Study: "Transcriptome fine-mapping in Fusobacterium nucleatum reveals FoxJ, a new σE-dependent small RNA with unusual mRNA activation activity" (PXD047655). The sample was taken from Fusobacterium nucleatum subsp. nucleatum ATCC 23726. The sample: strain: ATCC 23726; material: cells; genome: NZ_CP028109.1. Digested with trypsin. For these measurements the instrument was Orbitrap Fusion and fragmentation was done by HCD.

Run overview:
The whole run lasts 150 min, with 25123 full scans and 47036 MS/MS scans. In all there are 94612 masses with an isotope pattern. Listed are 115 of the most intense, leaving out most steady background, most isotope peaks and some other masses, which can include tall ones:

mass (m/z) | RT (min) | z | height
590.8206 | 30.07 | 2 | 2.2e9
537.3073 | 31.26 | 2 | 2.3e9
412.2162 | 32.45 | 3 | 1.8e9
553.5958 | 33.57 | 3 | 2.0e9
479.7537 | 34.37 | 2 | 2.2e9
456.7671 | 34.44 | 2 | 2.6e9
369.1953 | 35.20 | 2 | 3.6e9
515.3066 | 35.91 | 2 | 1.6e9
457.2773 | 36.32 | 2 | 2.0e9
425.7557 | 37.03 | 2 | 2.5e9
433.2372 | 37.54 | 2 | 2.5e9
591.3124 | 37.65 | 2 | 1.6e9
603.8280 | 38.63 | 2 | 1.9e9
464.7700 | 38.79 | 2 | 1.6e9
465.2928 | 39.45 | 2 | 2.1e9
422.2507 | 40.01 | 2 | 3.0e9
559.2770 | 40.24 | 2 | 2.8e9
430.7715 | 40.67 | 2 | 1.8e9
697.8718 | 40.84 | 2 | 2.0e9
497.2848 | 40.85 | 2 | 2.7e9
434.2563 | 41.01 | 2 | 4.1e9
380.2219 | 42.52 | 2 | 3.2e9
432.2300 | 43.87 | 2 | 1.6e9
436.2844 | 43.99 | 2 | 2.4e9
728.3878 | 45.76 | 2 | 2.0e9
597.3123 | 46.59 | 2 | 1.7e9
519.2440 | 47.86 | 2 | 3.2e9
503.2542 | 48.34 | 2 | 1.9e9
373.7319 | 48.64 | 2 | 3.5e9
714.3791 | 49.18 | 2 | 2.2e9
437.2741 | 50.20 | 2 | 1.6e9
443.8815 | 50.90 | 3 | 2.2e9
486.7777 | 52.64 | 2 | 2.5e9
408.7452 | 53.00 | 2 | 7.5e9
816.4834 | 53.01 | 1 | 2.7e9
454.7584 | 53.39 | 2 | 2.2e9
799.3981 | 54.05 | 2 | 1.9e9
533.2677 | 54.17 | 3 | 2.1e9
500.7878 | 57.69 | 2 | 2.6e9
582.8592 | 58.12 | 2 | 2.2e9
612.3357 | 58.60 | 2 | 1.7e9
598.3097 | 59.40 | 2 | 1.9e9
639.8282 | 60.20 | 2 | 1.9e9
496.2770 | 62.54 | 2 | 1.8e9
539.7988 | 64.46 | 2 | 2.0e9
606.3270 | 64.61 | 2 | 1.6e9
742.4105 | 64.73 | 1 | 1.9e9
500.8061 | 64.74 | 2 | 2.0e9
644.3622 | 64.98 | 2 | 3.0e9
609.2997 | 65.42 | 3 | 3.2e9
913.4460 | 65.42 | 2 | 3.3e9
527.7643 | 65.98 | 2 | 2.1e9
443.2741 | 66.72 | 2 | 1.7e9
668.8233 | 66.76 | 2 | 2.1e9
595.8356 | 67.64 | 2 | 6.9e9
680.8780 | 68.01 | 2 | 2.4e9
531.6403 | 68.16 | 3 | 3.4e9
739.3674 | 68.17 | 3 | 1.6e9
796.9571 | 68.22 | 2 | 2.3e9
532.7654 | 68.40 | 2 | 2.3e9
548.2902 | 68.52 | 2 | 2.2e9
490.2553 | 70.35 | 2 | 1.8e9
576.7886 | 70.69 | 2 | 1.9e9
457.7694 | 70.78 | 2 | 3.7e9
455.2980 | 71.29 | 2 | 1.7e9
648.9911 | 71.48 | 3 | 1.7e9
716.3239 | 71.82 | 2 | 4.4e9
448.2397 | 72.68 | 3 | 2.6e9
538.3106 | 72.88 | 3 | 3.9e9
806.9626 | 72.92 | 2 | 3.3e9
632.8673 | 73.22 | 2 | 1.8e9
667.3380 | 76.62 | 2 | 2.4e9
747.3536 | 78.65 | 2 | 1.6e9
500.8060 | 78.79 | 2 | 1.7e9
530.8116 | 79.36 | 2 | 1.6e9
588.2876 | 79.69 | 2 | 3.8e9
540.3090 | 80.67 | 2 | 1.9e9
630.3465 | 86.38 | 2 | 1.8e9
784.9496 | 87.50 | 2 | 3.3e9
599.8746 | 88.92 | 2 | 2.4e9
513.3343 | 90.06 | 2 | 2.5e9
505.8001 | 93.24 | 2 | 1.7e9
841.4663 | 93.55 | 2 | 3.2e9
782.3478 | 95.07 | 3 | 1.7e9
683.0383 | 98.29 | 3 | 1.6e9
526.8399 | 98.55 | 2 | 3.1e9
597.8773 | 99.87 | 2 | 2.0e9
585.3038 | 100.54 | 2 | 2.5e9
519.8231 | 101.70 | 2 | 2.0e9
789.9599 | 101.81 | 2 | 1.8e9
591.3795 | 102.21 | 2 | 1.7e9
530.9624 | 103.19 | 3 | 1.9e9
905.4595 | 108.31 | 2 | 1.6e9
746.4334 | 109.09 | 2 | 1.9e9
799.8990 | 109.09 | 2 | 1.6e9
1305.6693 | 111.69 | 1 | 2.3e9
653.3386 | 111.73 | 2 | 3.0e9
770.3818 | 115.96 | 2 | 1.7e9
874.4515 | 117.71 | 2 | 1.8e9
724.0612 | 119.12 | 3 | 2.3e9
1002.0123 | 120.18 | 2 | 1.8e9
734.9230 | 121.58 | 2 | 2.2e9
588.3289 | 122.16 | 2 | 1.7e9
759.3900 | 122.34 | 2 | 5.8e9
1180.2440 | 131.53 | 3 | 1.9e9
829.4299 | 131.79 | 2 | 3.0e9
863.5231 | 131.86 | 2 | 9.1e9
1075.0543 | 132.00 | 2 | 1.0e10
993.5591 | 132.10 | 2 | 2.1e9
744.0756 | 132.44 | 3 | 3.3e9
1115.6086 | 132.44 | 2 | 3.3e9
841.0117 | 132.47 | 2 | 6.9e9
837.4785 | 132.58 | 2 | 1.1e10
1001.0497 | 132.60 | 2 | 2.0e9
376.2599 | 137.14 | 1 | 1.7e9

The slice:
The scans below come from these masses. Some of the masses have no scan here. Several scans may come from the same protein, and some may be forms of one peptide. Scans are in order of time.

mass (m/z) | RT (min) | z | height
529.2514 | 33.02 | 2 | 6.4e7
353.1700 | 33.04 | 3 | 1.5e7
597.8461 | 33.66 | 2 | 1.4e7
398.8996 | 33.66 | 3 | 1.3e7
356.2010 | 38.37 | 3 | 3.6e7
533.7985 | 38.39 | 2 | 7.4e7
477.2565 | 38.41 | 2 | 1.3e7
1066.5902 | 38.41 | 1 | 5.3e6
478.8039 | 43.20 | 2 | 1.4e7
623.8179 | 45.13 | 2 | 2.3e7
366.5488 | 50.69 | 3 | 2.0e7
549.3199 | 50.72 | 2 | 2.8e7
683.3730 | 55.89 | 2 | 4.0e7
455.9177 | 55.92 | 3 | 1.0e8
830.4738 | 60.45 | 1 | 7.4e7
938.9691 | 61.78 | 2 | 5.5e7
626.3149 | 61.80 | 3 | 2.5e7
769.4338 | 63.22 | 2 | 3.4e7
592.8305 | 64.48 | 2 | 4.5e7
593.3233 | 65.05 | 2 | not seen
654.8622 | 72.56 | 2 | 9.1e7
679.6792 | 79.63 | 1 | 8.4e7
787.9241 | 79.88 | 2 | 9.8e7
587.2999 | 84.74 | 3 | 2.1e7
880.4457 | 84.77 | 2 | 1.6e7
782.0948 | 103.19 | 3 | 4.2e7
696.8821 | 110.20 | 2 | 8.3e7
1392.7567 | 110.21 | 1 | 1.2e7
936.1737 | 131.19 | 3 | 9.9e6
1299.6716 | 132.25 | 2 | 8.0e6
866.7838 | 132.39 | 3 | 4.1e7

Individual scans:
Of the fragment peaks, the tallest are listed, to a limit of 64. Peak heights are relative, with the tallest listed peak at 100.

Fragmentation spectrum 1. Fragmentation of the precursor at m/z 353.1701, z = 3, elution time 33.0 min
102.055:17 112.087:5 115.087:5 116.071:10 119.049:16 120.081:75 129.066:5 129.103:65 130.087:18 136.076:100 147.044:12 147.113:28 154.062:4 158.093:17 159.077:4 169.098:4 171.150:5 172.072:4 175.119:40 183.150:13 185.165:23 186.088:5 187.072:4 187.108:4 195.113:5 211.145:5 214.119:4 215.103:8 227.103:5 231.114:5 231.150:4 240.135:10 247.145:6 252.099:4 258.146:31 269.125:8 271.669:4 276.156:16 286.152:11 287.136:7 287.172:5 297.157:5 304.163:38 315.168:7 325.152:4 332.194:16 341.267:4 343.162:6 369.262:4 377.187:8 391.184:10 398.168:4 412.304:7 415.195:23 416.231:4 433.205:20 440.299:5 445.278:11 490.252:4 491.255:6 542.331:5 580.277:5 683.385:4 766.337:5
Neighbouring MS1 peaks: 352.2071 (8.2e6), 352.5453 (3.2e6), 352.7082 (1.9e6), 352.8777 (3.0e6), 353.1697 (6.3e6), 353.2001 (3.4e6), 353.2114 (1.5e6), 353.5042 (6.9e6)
Rank 1: YKGEFEER (high)
Annotation: 136.076 [imm. Y]; 120.081 [imm. F]; 175.119 [y1]; 304.163 [y2]; 415.195 [y3-H2O]; 433.205 [y3]; 102.055 [imm. E]; 158.093 [y1-NH3]; 286.152 [y2-H2O]; 287.136 [y2-NH3]; 315.168 [int KGE]; 297.157 [int KGE-H2O]; 112.087 [imm. R-NH3]; 580.277 [y4]; 766.337 [y6]; 187.072 [int GE]; 159.077 [int GE-CO]

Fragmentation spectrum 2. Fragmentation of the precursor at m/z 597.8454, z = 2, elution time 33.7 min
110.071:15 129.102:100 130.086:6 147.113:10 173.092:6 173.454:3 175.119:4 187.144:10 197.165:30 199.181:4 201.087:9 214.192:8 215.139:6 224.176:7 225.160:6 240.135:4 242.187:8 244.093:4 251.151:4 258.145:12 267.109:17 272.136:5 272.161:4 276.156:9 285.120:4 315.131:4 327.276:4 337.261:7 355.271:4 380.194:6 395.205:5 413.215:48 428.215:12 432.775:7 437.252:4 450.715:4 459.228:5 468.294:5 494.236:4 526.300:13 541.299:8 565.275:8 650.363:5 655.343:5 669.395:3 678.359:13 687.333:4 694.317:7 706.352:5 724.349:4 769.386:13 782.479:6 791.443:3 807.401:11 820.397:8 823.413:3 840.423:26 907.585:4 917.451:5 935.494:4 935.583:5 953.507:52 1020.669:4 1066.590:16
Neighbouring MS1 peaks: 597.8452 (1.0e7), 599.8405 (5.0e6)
Rank 1: KILANEIHEK (high)
Annotation: 129.102 [y1-H2O]; 953.507 [y8]; 413.215 [y3]; 840.423 [y7]; 267.109 [int HE]; 1066.590 [y9]; 110.071 [imm. H]; 769.386 [y6]; 526.300 [y4]; 428.215 [int LANE]; 258.145 [y2-H2O]; 147.113 [y1]; 276.156 [y2]; 242.187 [b2]; 214.192 [a2]; 224.176 [b2-H2O]; 337.261 [b3-H2O]; 130.086 [y1-NH3]; 380.194 [int EIH]; 782.479 [b7]; 225.160 [b2-NH3]; 395.205 [y3-H2O]; 655.343 [y5]; 355.271 [b3]; 327.276 [a3]; 251.151 [int IH]; 315.131 [int ANE]; 494.236 [int NEIH]; 244.093 [int NE]; 935.494 [y8-H2O]; 669.395 [b6]

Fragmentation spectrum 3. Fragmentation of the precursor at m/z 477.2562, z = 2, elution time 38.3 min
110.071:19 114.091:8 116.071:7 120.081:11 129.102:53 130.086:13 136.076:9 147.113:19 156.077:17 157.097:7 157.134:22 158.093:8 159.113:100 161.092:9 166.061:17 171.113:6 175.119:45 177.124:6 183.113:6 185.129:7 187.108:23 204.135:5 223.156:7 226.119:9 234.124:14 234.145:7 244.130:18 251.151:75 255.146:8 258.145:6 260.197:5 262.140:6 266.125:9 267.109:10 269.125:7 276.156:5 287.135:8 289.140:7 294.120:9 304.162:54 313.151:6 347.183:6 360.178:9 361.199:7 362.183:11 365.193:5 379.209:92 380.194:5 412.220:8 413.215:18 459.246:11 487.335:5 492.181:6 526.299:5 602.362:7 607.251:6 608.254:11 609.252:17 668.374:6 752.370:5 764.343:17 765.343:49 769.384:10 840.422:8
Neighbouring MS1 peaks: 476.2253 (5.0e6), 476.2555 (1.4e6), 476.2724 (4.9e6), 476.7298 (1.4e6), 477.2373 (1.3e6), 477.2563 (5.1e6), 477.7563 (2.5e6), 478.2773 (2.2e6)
Against scan 2, the neutral mass is about 241.18 Da lighter. Shared peaks include that scan's y1, y2, y3, y4, y6 and y7.
Rank 1: LANEIHEK (fairly high)
Annotation: 129.102 [y1-H2O]; 157.134 [a2]; 147.113 [y1]; 110.071 [imm. H]; 413.215 [y3]; 130.086 [y1-NH3]; 769.384 [y6]; 840.422 [y7]; 185.129 [b2]; 258.145 [y2-H2O]; 526.299 [y4]; 276.156 [y2]

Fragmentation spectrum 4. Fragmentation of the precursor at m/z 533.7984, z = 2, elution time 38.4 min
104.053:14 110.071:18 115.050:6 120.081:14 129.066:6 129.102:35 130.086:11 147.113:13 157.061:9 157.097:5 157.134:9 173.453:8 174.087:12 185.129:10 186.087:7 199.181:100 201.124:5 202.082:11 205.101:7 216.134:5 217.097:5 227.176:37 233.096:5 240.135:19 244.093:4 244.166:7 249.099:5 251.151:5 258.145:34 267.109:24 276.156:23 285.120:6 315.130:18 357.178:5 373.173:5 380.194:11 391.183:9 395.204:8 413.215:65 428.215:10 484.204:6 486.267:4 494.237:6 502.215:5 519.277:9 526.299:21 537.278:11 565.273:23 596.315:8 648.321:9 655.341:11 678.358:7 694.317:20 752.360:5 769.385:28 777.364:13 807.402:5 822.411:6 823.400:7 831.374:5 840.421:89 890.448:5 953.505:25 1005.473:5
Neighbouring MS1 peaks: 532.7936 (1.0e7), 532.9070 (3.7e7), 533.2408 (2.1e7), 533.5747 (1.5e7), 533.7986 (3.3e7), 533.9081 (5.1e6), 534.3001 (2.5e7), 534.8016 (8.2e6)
Relative to scan 3, the neutral mass is about 113.08 Da heavier. The two peak together, so the shorter may have broken off the longer in the ion source. Recurring here: that scan's y1, y2, y3, y4, y6 and y7.
Rank 1: ILANEIHEK (high)
Annotation: 199.181 [a2]; 840.421 [y7]; 413.215 [y3]; 227.176 [b2]; 129.102 [y1-H2O]; 258.145 [y2-H2O]; 769.385 [y6]; 953.505 [y8]; 267.109 [int HE]; 276.156 [y2]; 526.299 [y4]; 315.130 [int ANE]; 110.071 [imm. H]; 147.113 [y1]; 380.194 [int EIH]; 130.086 [y1-NH3]; 655.341 [y5]; 185.129 [int LA]; 428.215 [int LANE]; 157.134 [int LA-CO]; 395.204 [y3-H2O]; 186.087 [int AN]; 823.400 [y7-NH3]; 494.237 [int NEIH]; 822.411 [y7-H2O]; 357.178 [int NEI]; 752.360 [y6-NH3]; 249.099 [int HE-H2O]; 251.151 [int IH]; 244.093 [int NE]
Likely co-fragmented peptide: NSGTMTDIEEKDEK [z=3] - 202.082 [b2]; 391.183 [y3]; 519.277 [y4]; 648.321 [y5]; 777.364 [y6]; 890.448 [y7]; 1005.473 [y8]

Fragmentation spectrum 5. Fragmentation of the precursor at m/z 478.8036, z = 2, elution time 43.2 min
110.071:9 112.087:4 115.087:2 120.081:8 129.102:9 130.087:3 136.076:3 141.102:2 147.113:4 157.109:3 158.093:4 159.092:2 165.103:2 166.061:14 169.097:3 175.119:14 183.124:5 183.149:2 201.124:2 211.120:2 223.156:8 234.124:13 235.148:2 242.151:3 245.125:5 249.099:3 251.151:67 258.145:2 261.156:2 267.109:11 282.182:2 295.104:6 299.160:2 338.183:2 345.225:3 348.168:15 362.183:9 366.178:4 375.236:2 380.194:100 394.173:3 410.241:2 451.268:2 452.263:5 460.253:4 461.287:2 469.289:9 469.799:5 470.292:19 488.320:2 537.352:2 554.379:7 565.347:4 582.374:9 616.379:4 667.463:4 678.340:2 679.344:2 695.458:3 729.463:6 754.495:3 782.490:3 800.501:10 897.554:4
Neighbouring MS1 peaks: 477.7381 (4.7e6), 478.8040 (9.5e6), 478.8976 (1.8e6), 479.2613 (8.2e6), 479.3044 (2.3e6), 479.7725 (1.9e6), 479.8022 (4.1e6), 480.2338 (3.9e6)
Rank 1: RAIQIISR (high)
Annotation: 470.292 [precursor-NH3++]; 175.119 [y1]; 800.501 [y7]; 582.374 [b5]; 469.289 [b4]; 554.379 [a5]; 729.463 [y6]; 245.125 [y2-NH3]; 469.799 [precursor-H2O++]; 452.263 [b4-NH3]; 616.379 [y5]; 667.463 [a6]; 112.087 [imm. R-NH3]; 565.347 [b5-NH3]; 158.093 [y1-NH3]; 695.458 [b6]; 782.490 [b7]; 157.109 [y1-H2O]; 754.495 [a7]; 211.120 [b2-NH3]; 488.320 [y4]; 375.236 [y3]; 235.148 [b4++]

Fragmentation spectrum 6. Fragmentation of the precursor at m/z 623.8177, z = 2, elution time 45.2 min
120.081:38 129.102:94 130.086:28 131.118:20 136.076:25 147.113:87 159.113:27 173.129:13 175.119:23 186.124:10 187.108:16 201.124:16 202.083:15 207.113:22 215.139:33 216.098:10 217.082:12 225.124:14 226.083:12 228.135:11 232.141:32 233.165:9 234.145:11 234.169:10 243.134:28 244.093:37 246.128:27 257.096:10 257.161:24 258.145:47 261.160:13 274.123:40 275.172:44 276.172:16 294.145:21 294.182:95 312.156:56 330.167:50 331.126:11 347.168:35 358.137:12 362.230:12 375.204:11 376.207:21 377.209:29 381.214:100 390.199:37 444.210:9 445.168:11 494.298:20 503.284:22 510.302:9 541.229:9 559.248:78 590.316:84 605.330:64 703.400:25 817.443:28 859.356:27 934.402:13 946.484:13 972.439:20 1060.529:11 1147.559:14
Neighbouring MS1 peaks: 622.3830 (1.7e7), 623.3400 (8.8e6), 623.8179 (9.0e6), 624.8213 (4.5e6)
Rank 1: VSNENISLDQK (high)
Annotation: 129.102 [y1-H2O]; 147.113 [y1]; 590.316 [y5]; 258.145 [y2-NH3]; 275.172 [y2]; 390.199 [y3]; 817.443 [y7]; 130.086 [y1-NH3]; 159.113 [a2]; 703.400 [y6]; 257.161 [y2-H2O]; 503.284 [y4]; 187.108 [b2]; 1147.559 [y10]; 946.484 [y8]; 358.137 [int NEN]; 331.126 [int SNE]; 445.168 [int SNEN]; 1060.529 [y9]; 444.210 [int ENIS]
Likely co-fragmented peptide: IC[Carbamidomethyl]IANDPDGDR [z=2] - 175.119 [y1]; 274.123 [b2]; 347.168 [y3]; 559.248 [y5]; 859.356 [y8]; 972.439 [y9]

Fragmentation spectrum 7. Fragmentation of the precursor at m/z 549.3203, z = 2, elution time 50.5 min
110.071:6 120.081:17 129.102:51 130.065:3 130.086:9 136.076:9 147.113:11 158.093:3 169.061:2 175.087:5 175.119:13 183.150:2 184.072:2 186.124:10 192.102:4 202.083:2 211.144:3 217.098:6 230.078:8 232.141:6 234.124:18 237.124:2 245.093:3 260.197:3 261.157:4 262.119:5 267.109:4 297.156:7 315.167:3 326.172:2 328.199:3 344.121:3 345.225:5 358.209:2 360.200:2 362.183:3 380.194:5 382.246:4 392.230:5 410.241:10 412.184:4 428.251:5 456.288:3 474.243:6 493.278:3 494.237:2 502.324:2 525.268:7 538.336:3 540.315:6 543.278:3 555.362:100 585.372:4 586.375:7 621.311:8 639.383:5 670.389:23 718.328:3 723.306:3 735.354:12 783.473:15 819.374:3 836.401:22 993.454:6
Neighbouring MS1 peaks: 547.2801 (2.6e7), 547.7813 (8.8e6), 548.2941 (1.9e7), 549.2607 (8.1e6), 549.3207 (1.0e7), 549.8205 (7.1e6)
Rank 1: EGKIDPIIGR (high)
Annotation: 555.362 [y5]; 670.389 [y6]; 783.473 [y7]; 175.119 [y1]; 410.241 [b4-H2O]; 186.124 [int GK]; 297.156 [b3-H2O]; 525.268 [b5-H2O]; 232.141 [y2]; 540.315 [precursor-H2O++]; 428.251 [b4]; 345.225 [y3]; 211.144 [int PI]; 543.278 [b5]; 315.167 [b3]; 158.093 [y1-NH3]; 328.199 [y3-NH3]; 456.288 [y8++]; 538.336 [y5-NH3]; 169.061 [b2-H2O]; 326.172 [int IDP]; 183.150 [int PI-CO]
Likely co-fragmented peptide: NDNIHELIK [z=2] - 147.113 [y1]; 230.078 [b2]; 260.197 [y2]; 344.121 [b3]; 502.324 [y4]; 639.383 [y5]; 723.306 [b6]

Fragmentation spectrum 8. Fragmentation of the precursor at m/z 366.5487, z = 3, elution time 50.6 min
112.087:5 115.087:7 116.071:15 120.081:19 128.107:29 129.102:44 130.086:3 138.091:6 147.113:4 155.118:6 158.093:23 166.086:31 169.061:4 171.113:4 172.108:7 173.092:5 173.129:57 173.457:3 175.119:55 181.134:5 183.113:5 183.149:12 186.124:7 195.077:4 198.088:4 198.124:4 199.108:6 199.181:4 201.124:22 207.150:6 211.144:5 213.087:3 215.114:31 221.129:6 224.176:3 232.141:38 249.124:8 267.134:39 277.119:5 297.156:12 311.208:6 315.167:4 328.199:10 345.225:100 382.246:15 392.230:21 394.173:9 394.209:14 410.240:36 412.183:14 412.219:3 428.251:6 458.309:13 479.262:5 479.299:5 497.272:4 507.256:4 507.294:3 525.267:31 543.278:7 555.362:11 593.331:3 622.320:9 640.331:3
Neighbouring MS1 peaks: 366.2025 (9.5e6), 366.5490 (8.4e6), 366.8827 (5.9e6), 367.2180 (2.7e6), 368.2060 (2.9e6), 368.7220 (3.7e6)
Same neutral mass as scan 7, in a different charge state and at about the same time. Recurring here: scan 7's b3, b4, b5, y1, y2, y3 and y5.
Rank 1: EGKIDPIIGR (high)
Annotation: 345.225 [y3]; 175.119 [y1]; 232.141 [y2]; 410.240 [b4-H2O]; 525.267 [b5-H2O]; 215.114 [y2-NH3]; 158.093 [y1-NH3]; 458.309 [y4]; 297.156 [b3-H2O]; 183.149 [int PI-CO]; 555.362 [y5]; 328.199 [y3-NH3]; 622.320 [b6-H2O]; 186.124 [int GK]; 543.278 [b5]; 428.251 [b4]; 112.087 [imm. R-NH3]; 211.144 [int PI]; 315.167 [b3]; 171.113 [int IG]; 169.061 [b2-H2O]; 640.331 [b6]; 213.087 [int DP]

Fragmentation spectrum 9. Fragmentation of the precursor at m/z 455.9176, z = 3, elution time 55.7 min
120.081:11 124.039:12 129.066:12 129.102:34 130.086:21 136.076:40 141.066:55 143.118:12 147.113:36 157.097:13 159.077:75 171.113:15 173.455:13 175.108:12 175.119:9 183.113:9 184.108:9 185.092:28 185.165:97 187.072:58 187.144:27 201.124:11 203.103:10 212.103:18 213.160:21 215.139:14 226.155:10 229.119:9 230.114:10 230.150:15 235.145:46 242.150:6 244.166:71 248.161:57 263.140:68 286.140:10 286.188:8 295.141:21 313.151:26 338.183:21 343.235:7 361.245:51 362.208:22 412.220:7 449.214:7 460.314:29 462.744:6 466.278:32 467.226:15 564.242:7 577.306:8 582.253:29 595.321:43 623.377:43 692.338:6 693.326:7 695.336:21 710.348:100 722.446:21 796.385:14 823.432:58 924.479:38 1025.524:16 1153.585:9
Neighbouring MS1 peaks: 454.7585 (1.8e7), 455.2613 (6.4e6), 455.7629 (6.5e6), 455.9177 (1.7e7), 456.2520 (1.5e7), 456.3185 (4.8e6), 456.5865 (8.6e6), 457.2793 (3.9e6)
Rank 1: VIGATTIDEYRK (high)
Annotation: 710.348 [y5]; 185.165 [a2]; 823.432 [y6]; 595.321 [y4]; 136.076 [imm. Y]; 924.479 [y7]; 147.113 [y1]; 129.102 [y1-H2O]; 466.278 [y3]; 213.160 [b2]; 130.086 [y1-NH3]; 212.103 [int GAT-H2O]; 1025.524 [y8]; 230.114 [int GAT]; 1153.585 [y10]; 577.306 [y4-H2O]; 286.188 [y2-NH3]; 693.326 [y5-NH3]; 412.220 [y6++]; 449.214 [int EYR]; 564.242 [int DEYR]; 692.338 [y5-H2O]; 242.150 [int IGA]; 462.744 [y7++]

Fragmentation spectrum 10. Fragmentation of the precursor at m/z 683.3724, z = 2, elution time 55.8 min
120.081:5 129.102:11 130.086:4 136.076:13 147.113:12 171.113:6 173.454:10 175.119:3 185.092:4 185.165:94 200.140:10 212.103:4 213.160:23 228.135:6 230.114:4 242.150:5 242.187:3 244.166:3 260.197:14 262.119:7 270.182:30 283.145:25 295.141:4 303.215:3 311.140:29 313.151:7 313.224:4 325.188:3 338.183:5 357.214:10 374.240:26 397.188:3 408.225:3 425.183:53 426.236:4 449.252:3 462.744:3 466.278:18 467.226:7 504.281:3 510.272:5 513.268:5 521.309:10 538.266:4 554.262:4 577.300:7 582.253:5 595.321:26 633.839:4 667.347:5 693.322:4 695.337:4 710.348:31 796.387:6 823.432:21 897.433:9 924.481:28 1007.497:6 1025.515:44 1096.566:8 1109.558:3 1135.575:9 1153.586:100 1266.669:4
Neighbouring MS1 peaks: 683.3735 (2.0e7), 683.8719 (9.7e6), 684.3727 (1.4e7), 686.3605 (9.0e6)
Same neutral mass as scan 9, in a different charge state and at about the same time. The peaks in common include that scan's y1, y3, y4, y5, y6, y7, y7++ and y10.
Rank 1: VIGATTIDEYRK (high)
Annotation: 1153.586 [y10]; 185.165 [a2]; 710.348 [y5]; 270.182 [b3]; 924.481 [y7]; 595.321 [y4]; 213.160 [b2]; 823.432 [y6]; 466.278 [y3]; 136.076 [imm. Y]; 147.113 [y1]; 129.102 [y1-H2O]; 1135.575 [y10-H2O]; 1096.566 [y9]; 577.300 [y10++]; 171.113 [int IG]; 242.150 [int IGA]; 513.268 [y8++]; 633.839 [y11++]; 230.114 [int GAT]; 212.103 [int GAT-H2O]; 1266.669 [y11]; 693.322 [y5-NH3]; 130.086 [y1-NH3]; 462.744 [y7++]; 449.252 [y3-NH3]; 303.215 [y2]; 242.187 [a3]

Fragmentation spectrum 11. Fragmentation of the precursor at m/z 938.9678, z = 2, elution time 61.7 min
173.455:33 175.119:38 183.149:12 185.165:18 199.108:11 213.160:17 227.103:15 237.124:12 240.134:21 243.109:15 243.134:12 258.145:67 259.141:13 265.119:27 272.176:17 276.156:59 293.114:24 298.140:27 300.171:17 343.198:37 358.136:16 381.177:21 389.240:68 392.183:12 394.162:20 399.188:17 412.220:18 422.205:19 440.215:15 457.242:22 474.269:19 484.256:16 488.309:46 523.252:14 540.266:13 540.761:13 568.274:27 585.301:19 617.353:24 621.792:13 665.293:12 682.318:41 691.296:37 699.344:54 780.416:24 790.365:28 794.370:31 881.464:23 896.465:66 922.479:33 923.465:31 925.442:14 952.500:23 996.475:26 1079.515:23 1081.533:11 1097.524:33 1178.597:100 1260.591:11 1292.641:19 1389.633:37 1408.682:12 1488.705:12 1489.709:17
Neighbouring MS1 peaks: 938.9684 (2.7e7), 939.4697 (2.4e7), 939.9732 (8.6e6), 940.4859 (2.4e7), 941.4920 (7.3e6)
Rank 1: KVDNQNPEATYEVLEK (high)
Annotation: 1178.597 [y10]; 389.240 [y3]; 258.145 [y2-H2O]; 276.156 [y2]; 699.344 [b6]; 488.309 [y4]; 682.318 [b6-NH3]; 343.198 [b3]; 691.296 [int PEATYE]; 1389.633 [b12]; 1097.524 [b10]; 265.119 [int TY]; 568.274 [b5-NH3]; 298.140 [int PEA]; 996.475 [b9]; 617.353 [y5]; 780.416 [y6]; 293.114 [int YE]; 1079.515 [b10-H2O]; 952.500 [y8]; 881.464 [y7]; 457.242 [b4]; 394.162 [int TYE]; 1292.641 [y11]; 585.301 [b5]; 185.165 [int VL-CO]; 399.188 [int PEAT]; 1489.709 [b13 isotope]; 213.160 [int VL]; 358.136 [int DNQ]; 227.103 [int PE]; 243.109 [int NQ]; 440.215 [b4-NH3]; 925.442 [b8]; 540.266 [b10-H2O++]; 621.792 [b11-H2O++]; 1488.705 [b13]; 392.183 [int YEV]; 243.134 [int LE]; 237.124 [int TY-CO]; 199.108 [int PE-CO]; 1260.591 [b11]

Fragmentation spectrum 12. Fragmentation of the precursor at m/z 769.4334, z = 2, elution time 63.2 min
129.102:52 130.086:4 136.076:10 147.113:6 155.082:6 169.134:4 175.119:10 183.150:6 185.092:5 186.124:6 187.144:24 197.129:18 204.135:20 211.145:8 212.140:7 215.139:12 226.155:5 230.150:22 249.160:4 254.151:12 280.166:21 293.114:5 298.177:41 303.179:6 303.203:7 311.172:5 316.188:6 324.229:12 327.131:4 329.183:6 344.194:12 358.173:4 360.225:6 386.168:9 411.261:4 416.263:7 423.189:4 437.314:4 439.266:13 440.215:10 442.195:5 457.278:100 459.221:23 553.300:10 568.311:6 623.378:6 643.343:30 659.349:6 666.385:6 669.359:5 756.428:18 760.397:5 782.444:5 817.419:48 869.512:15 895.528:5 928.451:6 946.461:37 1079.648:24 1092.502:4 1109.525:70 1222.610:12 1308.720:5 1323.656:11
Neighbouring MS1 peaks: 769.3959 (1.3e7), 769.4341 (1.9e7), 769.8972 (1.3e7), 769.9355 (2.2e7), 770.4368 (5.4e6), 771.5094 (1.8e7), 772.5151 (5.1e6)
Rank 1: TKNDPILIGEPGVGK (high)
Annotation: 457.278 [y5]; 129.102 [y1-H2O]; 643.343 [y7]; 1079.648 [y11]; 459.221 [b4]; 230.150 [b2]; 204.135 [y2]; 756.428 [y8]; 869.512 [y9]; 439.266 [b8-H2O++]; 324.229 [int PIL]; 254.151 [int PGV]; 344.194 [b3]; 440.215 [int NDPI]; 212.140 [b2-H2O]; 303.203 [y3]; 186.124 [y2-H2O]; 147.113 [y1]; 568.311 [y6-H2O]; 623.378 [int PILIGE]; 360.225 [y4]; 311.172 [int PGVG]; 782.444 [b7]; 895.528 [b8]; 669.359 [b6]; 1308.720 [y13]; 442.195 [b4-NH3]; 358.173 [int KND]; 437.314 [int PILI]; 327.131 [int NDP]; 130.086 [y1-NH3]

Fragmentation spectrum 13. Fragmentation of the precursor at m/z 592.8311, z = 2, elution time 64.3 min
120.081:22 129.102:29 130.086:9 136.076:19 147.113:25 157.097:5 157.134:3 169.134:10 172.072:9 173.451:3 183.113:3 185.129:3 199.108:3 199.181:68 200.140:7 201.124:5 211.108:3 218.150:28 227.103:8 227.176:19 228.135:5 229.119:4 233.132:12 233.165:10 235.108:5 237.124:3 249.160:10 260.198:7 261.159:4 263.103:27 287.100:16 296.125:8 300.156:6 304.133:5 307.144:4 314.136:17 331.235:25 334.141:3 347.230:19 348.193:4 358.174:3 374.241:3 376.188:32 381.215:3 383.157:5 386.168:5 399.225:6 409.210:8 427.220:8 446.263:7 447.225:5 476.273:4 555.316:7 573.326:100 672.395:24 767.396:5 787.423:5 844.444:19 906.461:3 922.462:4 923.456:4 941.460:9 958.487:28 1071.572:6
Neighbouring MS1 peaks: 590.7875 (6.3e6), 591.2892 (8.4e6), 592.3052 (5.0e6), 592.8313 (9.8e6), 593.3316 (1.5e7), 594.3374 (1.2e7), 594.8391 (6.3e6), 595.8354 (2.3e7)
Rank 1: ILNGDVPESLK (high)
Annotation: 573.326 [y5]; 199.181 [a2]; 129.102 [y1-H2O]; 958.487 [y9]; 147.113 [y1]; 672.395 [y6]; 227.176 [b2]; 347.230 [y3]; 844.444 [y8]; 314.136 [int PES]; 287.100 [int NGD]; 172.072 [int NG]; 941.460 [y9-NH3]; 130.086 [y1-NH3]; 227.103 [int PE]; 296.125 [int PES-H2O]; 427.220 [int PESL]; 555.316 [y5-H2O]; 200.140 [int LN-CO]; 260.198 [y2]; 1071.572 [y10]; 386.168 [int NGDV]; 228.135 [int LN]; 787.423 [y7]; 201.124 [int SL]; 476.273 [y4]; 183.113 [int SL-H2O]; 381.215 [b4-NH3]; 199.108 [int PE-CO]

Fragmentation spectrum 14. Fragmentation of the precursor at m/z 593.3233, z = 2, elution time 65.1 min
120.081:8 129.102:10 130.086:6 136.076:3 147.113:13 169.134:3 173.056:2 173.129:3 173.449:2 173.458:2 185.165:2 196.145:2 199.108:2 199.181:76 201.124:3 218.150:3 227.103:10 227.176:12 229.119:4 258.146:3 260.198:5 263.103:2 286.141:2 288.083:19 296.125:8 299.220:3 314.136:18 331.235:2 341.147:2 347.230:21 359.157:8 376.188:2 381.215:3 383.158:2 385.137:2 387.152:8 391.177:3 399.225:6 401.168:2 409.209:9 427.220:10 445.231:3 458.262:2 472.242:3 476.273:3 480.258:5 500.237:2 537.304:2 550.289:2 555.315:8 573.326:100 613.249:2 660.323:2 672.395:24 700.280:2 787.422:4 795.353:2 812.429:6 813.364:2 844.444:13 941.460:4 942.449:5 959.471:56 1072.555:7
Relative to scan 13, this peptide measures about 0.98 Da heavier. Recurring here: that scan's y1, y2, y3, y4, y5, y6, y7 and y8. Moved by the same mass: scan 13's y9 to 959.471, y10 to 1072.555.
Rank 1: ILN[Deamidated]GDVPESLK (high)
Annotation: 573.326 [y5]; 199.181 [a2]; 959.471 [y9]; 672.395 [y6]; 347.230 [y3]; 288.083 [int N[Deamidated]GD]; 314.136 [int PES]; 844.444 [y8]; 147.113 [y1]; 227.176 [b2]; 427.220 [int PESL]; 227.103 [int PE]; 129.102 [y1-H2O]; 296.125 [int PES-H2O]; 555.315 [y5-H2O]; 387.152 [int N[Deamidated]GDV]; 1072.555 [y10]; 399.225 [b4]; 130.086 [y1-NH3]; 260.198 [y2]; 942.449 [y9-NH3]; 787.422 [y7]; 941.460 [y9-H2O]; 229.119 [int LN[Deamidated]]; 201.124 [int SL]; 476.273 [y4]; 173.129 [int SL-CO]; 381.215 [b4-H2O]; 199.108 [int PE-CO]; 401.168 [int LN[Deamidated]GD]; 173.056 [int N[Deamidated]G]; 286.141 [int LN[Deamidated]G]; 458.262 [y4-H2O]

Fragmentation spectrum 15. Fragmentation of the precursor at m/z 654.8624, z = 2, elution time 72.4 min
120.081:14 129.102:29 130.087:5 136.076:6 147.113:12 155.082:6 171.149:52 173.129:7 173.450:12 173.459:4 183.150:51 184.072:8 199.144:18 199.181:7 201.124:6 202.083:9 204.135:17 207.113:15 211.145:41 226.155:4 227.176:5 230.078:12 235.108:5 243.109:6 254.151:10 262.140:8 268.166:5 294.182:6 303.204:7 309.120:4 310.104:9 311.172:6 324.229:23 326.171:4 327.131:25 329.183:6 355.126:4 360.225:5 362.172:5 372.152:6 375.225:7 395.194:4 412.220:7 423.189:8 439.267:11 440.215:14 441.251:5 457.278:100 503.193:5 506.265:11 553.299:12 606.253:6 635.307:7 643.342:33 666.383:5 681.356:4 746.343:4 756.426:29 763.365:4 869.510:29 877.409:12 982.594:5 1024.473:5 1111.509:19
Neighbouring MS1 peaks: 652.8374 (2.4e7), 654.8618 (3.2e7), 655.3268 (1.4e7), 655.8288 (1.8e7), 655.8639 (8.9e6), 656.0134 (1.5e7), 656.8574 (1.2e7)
Against scan 12, the neutral mass is about 229.14 Da lighter. Shared peaks include scan 12's y1, y2, y3, y4, y5, y7, y8 and y9. Shifted by that mass: that scan's b4 to 230.078 (b2 here), b6 to 440.215 (b4 here), b7 to 553.299 (b5 here), b8 to 666.383 (b6 here).
Rank 1: NDPILIGEPGVGK (high)
Annotation: 457.278 [y5]; 183.150 [int PI-CO]; 211.145 [int PI]; 643.342 [y7]; 129.102 [y1-H2O]; 756.426 [y8]; 869.510 [y9]; 327.131 [b3]; 324.229 [int PIL]; 204.135 [y2]; 440.215 [b4]; 230.078 [b2]; 147.113 [y1]; 553.299 [b5]; 254.151 [int PGV]; 202.083 [a2]; 310.104 [b3-NH3]; 423.189 [b4-NH3]; 412.220 [a4]; 199.181 [int IL-CO]; 303.204 [y3]; 155.082 [int PG]; 311.172 [int PGVG]; 666.383 [b6]; 227.176 [int IL]; 130.087 [y1-NH3]; 982.594 [y10]; 360.225 [y4]; 326.171 [int DPI]; 309.120 [b3-H2O]
Likely co-fragmented peptide: VVSFNQEMLDK [z=2] - 199.144 [b2]; 262.140 [y2]; 375.225 [y3]; 506.265 [y4]; 635.307 [y5]; 763.365 [y6]; 877.409 [y7]; 1024.473 [y8]; 1111.509 [y9]

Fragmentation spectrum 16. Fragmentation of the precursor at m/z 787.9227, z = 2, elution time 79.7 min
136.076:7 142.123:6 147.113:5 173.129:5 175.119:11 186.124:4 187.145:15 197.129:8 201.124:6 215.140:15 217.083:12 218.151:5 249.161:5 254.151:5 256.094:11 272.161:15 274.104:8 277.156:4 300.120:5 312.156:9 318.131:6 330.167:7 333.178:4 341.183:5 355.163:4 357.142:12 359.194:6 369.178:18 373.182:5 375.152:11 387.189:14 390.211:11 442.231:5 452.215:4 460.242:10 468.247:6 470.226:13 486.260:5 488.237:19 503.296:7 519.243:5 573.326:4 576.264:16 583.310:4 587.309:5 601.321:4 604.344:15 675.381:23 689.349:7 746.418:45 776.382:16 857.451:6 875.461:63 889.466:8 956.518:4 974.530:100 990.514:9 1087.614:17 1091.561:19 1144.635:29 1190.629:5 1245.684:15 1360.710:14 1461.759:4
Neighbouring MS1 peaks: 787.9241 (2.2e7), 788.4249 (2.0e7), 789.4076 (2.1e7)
Rank 1: ITDTGIVEAATLSQR (high)
Annotation: 974.530 [y9]; 875.461 [y8]; 746.418 [y7]; 1144.635 [y11]; 675.381 [y6]; 488.237 [b5]; 1087.614 [y10]; 187.145 [a2]; 215.140 [b2]; 272.161 [int TGI]; 604.344 [y5]; 1245.684 [y12]; 1360.710 [y13]; 387.189 [int DTGI]; 470.226 [b5-H2O]; 217.083 [int TD]; 175.119 [y1]; 375.152 [int TDTG]; 390.211 [y3]; 256.094 [int DTG-H2O]; 460.242 [a5]; 312.156 [b3-H2O]; 197.129 [b2-H2O]; 274.104 [int DTG]; 503.296 [y4]; 330.167 [b3]; 857.451 [y8-H2O]; 201.124 [int LS]; 318.131 [int TDT]; 254.151 [int TGI-H2O]; 373.182 [y3-NH3]; 173.129 [int LS-CO]; 300.120 [int TDT-H2O]; 1461.759 [y14]; 583.310 [b6-H2O]; 956.518 [y9-H2O]; 601.321 [b6]; 573.326 [a6]

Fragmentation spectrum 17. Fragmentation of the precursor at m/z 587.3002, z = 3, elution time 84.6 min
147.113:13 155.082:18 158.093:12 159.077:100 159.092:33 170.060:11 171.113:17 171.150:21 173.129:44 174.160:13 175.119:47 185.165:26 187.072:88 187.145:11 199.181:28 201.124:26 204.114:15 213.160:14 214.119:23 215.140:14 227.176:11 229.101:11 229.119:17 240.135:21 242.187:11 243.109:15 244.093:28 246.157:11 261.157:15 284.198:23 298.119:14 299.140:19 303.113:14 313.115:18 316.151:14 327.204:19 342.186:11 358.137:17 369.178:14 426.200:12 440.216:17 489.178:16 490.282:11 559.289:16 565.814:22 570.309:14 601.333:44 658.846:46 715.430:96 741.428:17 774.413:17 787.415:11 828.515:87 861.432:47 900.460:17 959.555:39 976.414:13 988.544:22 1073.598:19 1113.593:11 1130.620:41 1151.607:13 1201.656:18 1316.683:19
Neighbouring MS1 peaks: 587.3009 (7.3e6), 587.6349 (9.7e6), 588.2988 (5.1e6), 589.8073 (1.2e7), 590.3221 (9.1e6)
Rank 1: GEGSLDAGNMLKPMLAR (high)
Annotation: 159.077 [a2]; 715.430 [y6]; 187.072 [b2]; 828.515 [y7]; 175.119 [y1]; 658.846 [y12++]; 601.333 [y11++]; 173.129 [int SL-CO]; 1130.620 [y10]; 959.555 [y8]; 244.093 [b3]; 201.124 [int SL]; 565.814 [y10++]; 1316.683 [y12]; 1073.598 [y9]; 1201.656 [y11]; 313.115 [b4-H2O]; 229.119 [int LD]; 358.137 [int DAGN]; 243.109 [int AGN]; 303.113 [int GNM]; 570.309 [y5-NH3]; 316.151 [int SLD]; 158.093 [y1-NH3]; 426.200 [b5-H2O]; 342.186 [int PML]; 242.187 [int LK]; 246.157 [y2]; 787.415 [y15++]; 1113.593 [y10-NH3]; 229.101 [int PM]; 490.282 [y4]

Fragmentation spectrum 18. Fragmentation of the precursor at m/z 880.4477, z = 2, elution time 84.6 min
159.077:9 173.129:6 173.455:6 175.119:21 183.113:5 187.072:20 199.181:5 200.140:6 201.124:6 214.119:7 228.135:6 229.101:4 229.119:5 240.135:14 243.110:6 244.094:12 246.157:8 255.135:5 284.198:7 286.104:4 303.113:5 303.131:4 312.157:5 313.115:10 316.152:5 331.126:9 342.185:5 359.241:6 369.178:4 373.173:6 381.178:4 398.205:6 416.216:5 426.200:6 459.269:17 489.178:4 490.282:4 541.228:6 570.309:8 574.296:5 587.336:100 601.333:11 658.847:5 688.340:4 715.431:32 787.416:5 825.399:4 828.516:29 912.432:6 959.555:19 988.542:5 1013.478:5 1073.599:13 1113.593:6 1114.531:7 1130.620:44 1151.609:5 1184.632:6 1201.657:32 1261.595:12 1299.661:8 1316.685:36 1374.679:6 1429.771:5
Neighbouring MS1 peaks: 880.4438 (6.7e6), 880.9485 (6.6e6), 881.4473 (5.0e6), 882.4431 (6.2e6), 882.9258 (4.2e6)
The same neutral mass as scan 17, at another charge and at about the same time. Recurring here: that scan's y8, y9, y10, y11, y11++, y12, y12++ and y15++.
Rank 1: GEGSLDAGNMLKPMLAR (high)
Annotation: 587.336 [y5]; 1130.620 [y10]; 1316.685 [y12]; 1201.657 [y11]; 715.431 [y6]; 828.516 [y7]; 175.119 [y1]; 187.072 [b2]; 959.555 [y8]; 1073.599 [y9]; 244.094 [b3]; 601.333 [y11++]; 313.115 [b4-H2O]; 331.126 [b4]; 159.077 [a2]; 570.309 [y5-NH3]; 246.157 [y2]; 1299.661 [y12-NH3]; 541.228 [b6-H2O]; 1113.593 [y10-NH3]; 201.124 [int SL]; 426.200 [b5-H2O]; 373.173 [int GSLD]; 173.129 [int SL-CO]; 1184.632 [y11-NH3]; 359.241 [y3]; 243.110 [int AGN]; 1429.771 [y13]; 303.113 [int GNM]; 787.416 [y15++]; 229.119 [int LD]; 342.185 [int PML]; 658.847 [y12++]; 183.113 [int SL-H2O]; 316.152 [int SLD]; 229.101 [int PM]; 303.131 [a4]; 490.282 [y4]

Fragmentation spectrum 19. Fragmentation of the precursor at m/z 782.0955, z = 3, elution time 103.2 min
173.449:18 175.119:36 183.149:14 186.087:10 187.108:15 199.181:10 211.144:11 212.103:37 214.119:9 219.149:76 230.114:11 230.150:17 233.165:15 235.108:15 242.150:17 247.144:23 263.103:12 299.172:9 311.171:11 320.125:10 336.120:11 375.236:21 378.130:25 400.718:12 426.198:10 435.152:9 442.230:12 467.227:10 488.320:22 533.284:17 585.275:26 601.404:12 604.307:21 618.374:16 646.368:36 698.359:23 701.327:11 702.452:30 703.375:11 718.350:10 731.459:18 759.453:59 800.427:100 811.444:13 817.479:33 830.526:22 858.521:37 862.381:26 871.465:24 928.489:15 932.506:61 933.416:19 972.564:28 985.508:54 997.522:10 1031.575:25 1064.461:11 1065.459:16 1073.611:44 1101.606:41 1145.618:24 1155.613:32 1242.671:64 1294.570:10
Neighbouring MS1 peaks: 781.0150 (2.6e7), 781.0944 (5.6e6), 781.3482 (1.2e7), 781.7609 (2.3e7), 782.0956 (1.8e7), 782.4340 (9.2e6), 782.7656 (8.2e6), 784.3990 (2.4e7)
Rank 1: RFQTILVNEPNVDDTISILR as its M+1 isotope (high)
Annotation: 1242.671 [y11]; 932.506 [y8]; 759.453 [b6]; 1073.611 [a9]; 1101.606 [b9]; 858.521 [b7]; 175.119 [y1]; 646.368 [b5]; 817.479 [y7]; 702.452 [y6]; 972.564 [b8]; 1031.575 [y9]; 1145.618 [y10]; 488.320 [y4]; 830.526 [a7]; 731.459 [a6]; 533.284 [b4]; 618.374 [a5]; 928.489 [b16++]; 601.404 [y5]; 311.171 [int PNV]; 426.198 [int PNVD]

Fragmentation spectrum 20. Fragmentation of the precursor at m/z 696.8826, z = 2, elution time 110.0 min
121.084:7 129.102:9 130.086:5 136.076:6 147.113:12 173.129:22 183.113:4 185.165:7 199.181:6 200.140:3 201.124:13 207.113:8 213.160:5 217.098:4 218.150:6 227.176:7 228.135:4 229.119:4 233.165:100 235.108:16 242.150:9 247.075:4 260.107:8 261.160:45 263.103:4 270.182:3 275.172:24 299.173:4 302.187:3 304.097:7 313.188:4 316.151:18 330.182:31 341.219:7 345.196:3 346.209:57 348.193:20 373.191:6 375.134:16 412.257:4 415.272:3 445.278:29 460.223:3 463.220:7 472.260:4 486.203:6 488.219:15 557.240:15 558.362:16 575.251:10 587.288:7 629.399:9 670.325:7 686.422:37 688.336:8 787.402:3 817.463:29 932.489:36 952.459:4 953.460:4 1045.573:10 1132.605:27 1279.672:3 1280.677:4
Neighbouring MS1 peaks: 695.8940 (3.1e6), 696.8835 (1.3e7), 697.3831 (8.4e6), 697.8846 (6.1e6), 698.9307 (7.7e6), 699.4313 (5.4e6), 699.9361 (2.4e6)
Rank 1: IFSLDMGALVAGAK (high)
Annotation: 233.165 [a2]; 346.209 [y4]; 261.160 [b2]; 686.422 [y8]; 932.489 [y10]; 330.182 [b3-H2O]; 445.278 [y5]; 817.463 [y9]; 1132.605 [y12]; 275.172 [y3]; 348.193 [b3]; 316.151 [int SLD]; 235.108 [int FS]; 558.362 [y6]; 375.134 [int DMGA]; 201.124 [y2-NH3]; 147.113 [y1]; 1045.573 [y11]; 242.150 [int GAL]; 129.102 [y1-H2O]; 629.399 [y7]; 260.107 [int MGA]; 207.113 [int FS-CO]; 304.097 [int DMG]; 463.220 [int FSLD]; 341.219 [int GALV]; 185.165 [int LV-CO]; 218.150 [y2]; 373.191 [int MGAL]; 213.160 [int LV]; 130.086 [y1-NH3]; 228.135 [int VAG]; 229.119 [int LD]; 299.173 [int VAGA]; 217.098 [int FS-H2O]; 1280.677 [y13 isotope]; 247.075 [int DM]; 200.140 [y2-H2O]; 1279.672 [y13]

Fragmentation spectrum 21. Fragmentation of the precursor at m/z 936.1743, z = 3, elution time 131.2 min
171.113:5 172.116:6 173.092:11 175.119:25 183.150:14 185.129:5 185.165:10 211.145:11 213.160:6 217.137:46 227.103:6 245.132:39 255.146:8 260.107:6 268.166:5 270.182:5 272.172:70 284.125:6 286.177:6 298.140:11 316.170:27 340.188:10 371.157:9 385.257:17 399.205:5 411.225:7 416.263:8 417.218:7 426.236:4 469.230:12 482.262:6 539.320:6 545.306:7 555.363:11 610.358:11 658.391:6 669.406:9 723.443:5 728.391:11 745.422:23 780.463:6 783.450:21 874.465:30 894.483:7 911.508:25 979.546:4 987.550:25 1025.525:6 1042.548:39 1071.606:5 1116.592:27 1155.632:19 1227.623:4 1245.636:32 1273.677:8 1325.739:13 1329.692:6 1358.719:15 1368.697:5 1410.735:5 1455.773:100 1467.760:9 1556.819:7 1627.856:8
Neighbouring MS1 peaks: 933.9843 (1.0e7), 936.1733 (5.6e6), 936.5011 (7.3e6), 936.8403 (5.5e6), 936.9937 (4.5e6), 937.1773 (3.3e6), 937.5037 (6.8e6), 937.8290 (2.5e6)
Rank 1: GNMQQSIKPEALALGLLMQNNGLIPR (fairly high)
Annotation: 272.172 [y2]; 1042.548 [y9]; 175.119 [y1]; 911.508 [y8]; 783.450 [y7]; 1155.632 [y10]; 385.257 [y3]; 1325.739 [y12]; 298.140 [int PEA]; 555.363 [y5]; 669.406 [y6]; 255.146 [y2-NH3]; 894.483 [y8-NH3]; 411.225 [int PEAL]; 1025.525 [y9-NH3]; 482.262 [int PEALA]; 1368.697 [b13]; 426.236 [int KPEA]
Likely co-fragmented peptide: MLATPLEEIESLEQLR [z=2] - 245.132 [b2]; 316.170 [b3]; 416.263 [y3]; 417.218 [b4]; 545.306 [y4]; 658.391 [y5]; 745.422 [y6]; 874.465 [y7]; 987.550 [y8]; 1116.592 [y9]; 1245.636 [y10]; 1358.719 [y11]; 1455.773 [y12]; 1556.819 [y13]; 1627.856 [y14]

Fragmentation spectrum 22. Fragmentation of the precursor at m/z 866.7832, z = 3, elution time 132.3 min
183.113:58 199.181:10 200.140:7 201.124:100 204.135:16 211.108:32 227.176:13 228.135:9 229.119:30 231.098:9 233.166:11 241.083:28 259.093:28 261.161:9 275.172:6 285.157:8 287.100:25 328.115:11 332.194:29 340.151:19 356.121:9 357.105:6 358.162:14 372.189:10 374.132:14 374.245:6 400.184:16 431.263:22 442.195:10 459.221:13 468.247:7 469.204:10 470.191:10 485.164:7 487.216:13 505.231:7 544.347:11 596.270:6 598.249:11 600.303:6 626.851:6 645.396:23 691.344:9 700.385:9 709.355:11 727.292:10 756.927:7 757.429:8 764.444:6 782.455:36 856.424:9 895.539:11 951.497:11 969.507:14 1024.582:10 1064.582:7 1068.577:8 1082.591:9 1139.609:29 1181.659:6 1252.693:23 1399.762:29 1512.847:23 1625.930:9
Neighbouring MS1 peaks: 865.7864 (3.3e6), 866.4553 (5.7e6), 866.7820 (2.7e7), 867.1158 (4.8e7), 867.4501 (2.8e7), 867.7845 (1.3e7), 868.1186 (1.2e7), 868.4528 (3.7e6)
Rank 1: EVEESN[Deamidated]GNIILFIDEIHTIVGAGK (low); else EVEESNGN[Deamidated]IILFIDEIHTIVGAGK (very low); else EVEESNGNIILFIDEIHTIVGAGK as its M+1 isotope (very low)
Annotation (first sequence): 201.124 [a2]; 782.455 [y8]; 211.108 [b2-H2O]; 229.119 [b2]; 332.194 [y4]; 1399.762 [y13]; 1139.609 [y11]; 241.083 [int EE-H2O]; 259.093 [int EE]; 287.100 [int N[Deamidated]GN]; 1252.693 [y12]; 1512.847 [y14]; 645.396 [y7]; 431.263 [y5]; 340.151 [b3-H2O]; 400.184 [int N[Deamidated]GNI]; 204.135 [y2]; 374.132 [int SN[Deamidated]GN]; 358.162 [b3]; 227.176 [int II]; 895.539 [y9]; 233.166 [int LF-CO]; 544.347 [y6]; 1024.582 [y10]; 199.181 [int II-CO]; 261.161 [int LF]; 228.135 [int NI]; 1625.930 [y15]; 700.385 [y13++]; 231.098 [int EE-CO]; 757.429 [y14++ isotope]; 285.157 [int GNI]; 505.231 [int FIDE]; 756.927 [y14++]; 200.140 [int NI-CO]; 374.245 [int ILF]; 626.851 [y12++]; 275.172 [y3]; 764.444 [y8-H2O]

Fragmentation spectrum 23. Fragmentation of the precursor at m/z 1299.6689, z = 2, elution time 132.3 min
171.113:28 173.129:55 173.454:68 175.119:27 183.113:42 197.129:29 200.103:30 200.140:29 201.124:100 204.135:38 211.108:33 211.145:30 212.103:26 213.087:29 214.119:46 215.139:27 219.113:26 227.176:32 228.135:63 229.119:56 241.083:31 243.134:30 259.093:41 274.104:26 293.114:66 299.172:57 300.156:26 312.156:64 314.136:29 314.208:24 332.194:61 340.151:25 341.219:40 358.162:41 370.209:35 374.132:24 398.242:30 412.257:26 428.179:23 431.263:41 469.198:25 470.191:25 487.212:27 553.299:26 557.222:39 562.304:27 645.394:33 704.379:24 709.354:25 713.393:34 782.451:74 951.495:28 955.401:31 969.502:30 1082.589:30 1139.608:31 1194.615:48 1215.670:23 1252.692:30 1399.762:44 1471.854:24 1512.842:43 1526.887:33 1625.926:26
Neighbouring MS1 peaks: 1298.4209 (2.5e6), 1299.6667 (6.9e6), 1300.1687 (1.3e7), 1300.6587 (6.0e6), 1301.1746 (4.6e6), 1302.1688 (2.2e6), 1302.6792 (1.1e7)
Rank 1: EVEESN[Deamidated]GNIILFIDEIHTIVGAGK (medium); else EVEESNGN[Deamidated]IILFIDEIHTIVGAGK (very low)
Annotation (first sequence): 201.124 [a2]; 782.451 [y8]; 228.135 [int VGA]; 332.194 [y4]; 229.119 [b2]; 1399.762 [y13]; 1512.842 [y14]; 358.162 [b3]; 431.263 [y5]; 341.219 [int NII]; 204.135 [y2]; 645.394 [y7]; 211.108 [b2-H2O]; 1139.608 [y11]; 955.401 [b9-H2O]; 1252.692 [y12]; 398.242 [int GNII]; 1625.926 [y15]; 340.151 [b3-H2O]; 469.198 [b4-H2O]; 314.208 [int TIV]; 374.132 [int SN[Deamidated]GN]

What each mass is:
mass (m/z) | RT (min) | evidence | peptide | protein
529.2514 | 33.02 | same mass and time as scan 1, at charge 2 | YKGEFEER | clpB
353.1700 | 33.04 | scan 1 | YKGEFEER | clpB
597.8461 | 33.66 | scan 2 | KILANEIHEK | a variant or close relative of clpB
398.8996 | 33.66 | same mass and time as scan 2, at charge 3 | KILANEIHEK | a variant or close relative of clpB
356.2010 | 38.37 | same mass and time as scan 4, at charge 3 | ILANEIHEK | a variant or close relative of clpB
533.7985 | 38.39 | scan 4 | ILANEIHEK | a variant or close relative of clpB
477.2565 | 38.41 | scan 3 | LANEIHEK | a variant or close relative of clpB
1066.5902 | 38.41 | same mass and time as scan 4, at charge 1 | ILANEIHEK | a variant or close relative of clpB
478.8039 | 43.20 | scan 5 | RAIQIISR | clpB
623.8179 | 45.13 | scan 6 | VSNENISLDQK | clpB
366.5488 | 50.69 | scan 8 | EGKIDPIIGR | clpB
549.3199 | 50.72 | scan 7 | EGKIDPIIGR | clpB
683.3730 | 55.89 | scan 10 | VIGATTIDEYRK | clpB
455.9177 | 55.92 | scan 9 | VIGATTIDEYRK | clpB
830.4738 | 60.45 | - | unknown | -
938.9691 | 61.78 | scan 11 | KVDNQNPEATYEVLEK | clpB
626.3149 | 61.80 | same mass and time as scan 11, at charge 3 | KVDNQNPEATYEVLEK | clpB
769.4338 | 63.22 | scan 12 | TKNDPILIGEPGVGK | clpB
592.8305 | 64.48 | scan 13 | ILNGDVPESLK | clpB
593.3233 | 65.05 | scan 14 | ILN[Deamidated]GDVPESLK | clpB
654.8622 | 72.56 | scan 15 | NDPILIGEPGVGK | clpB
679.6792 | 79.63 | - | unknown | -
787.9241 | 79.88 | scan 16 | ITDTGIVEAATLSQR | a variant or close relative of clpB
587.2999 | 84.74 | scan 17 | GEGSLDAGNMLKPMLAR | clpB
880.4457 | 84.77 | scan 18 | GEGSLDAGNMLKPMLAR | clpB
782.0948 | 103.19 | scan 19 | RFQTILVNEPNVDDTISILR as its M+1 isotope | clpB
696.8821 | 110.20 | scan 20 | IFSLDMGALVAGAK | clpB
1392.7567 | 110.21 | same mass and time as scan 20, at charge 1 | IFSLDMGALVAGAK | clpB
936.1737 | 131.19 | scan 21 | GNMQQSIKPEALALGLLMQNNGLIPR | clpB
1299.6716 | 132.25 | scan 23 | EVEESN[Deamidated]GNIILFIDEIHTIVGAGK (uncertain) | clpB
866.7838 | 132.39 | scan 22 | EVEESN[Deamidated]GNIILFIDEIHTIVGAGK (uncertain) | clpB

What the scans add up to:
- Scans 1, 2, 3, 4, 5, 6, 7, 8, 9, 10, 11, 12, 13, 14, 15, 16, 17, 18, 19, 20, 21, 22 and 23: 18 peptides of Chaperone protein ClpB (clpB, Q8RHQ8) or of its close relatives.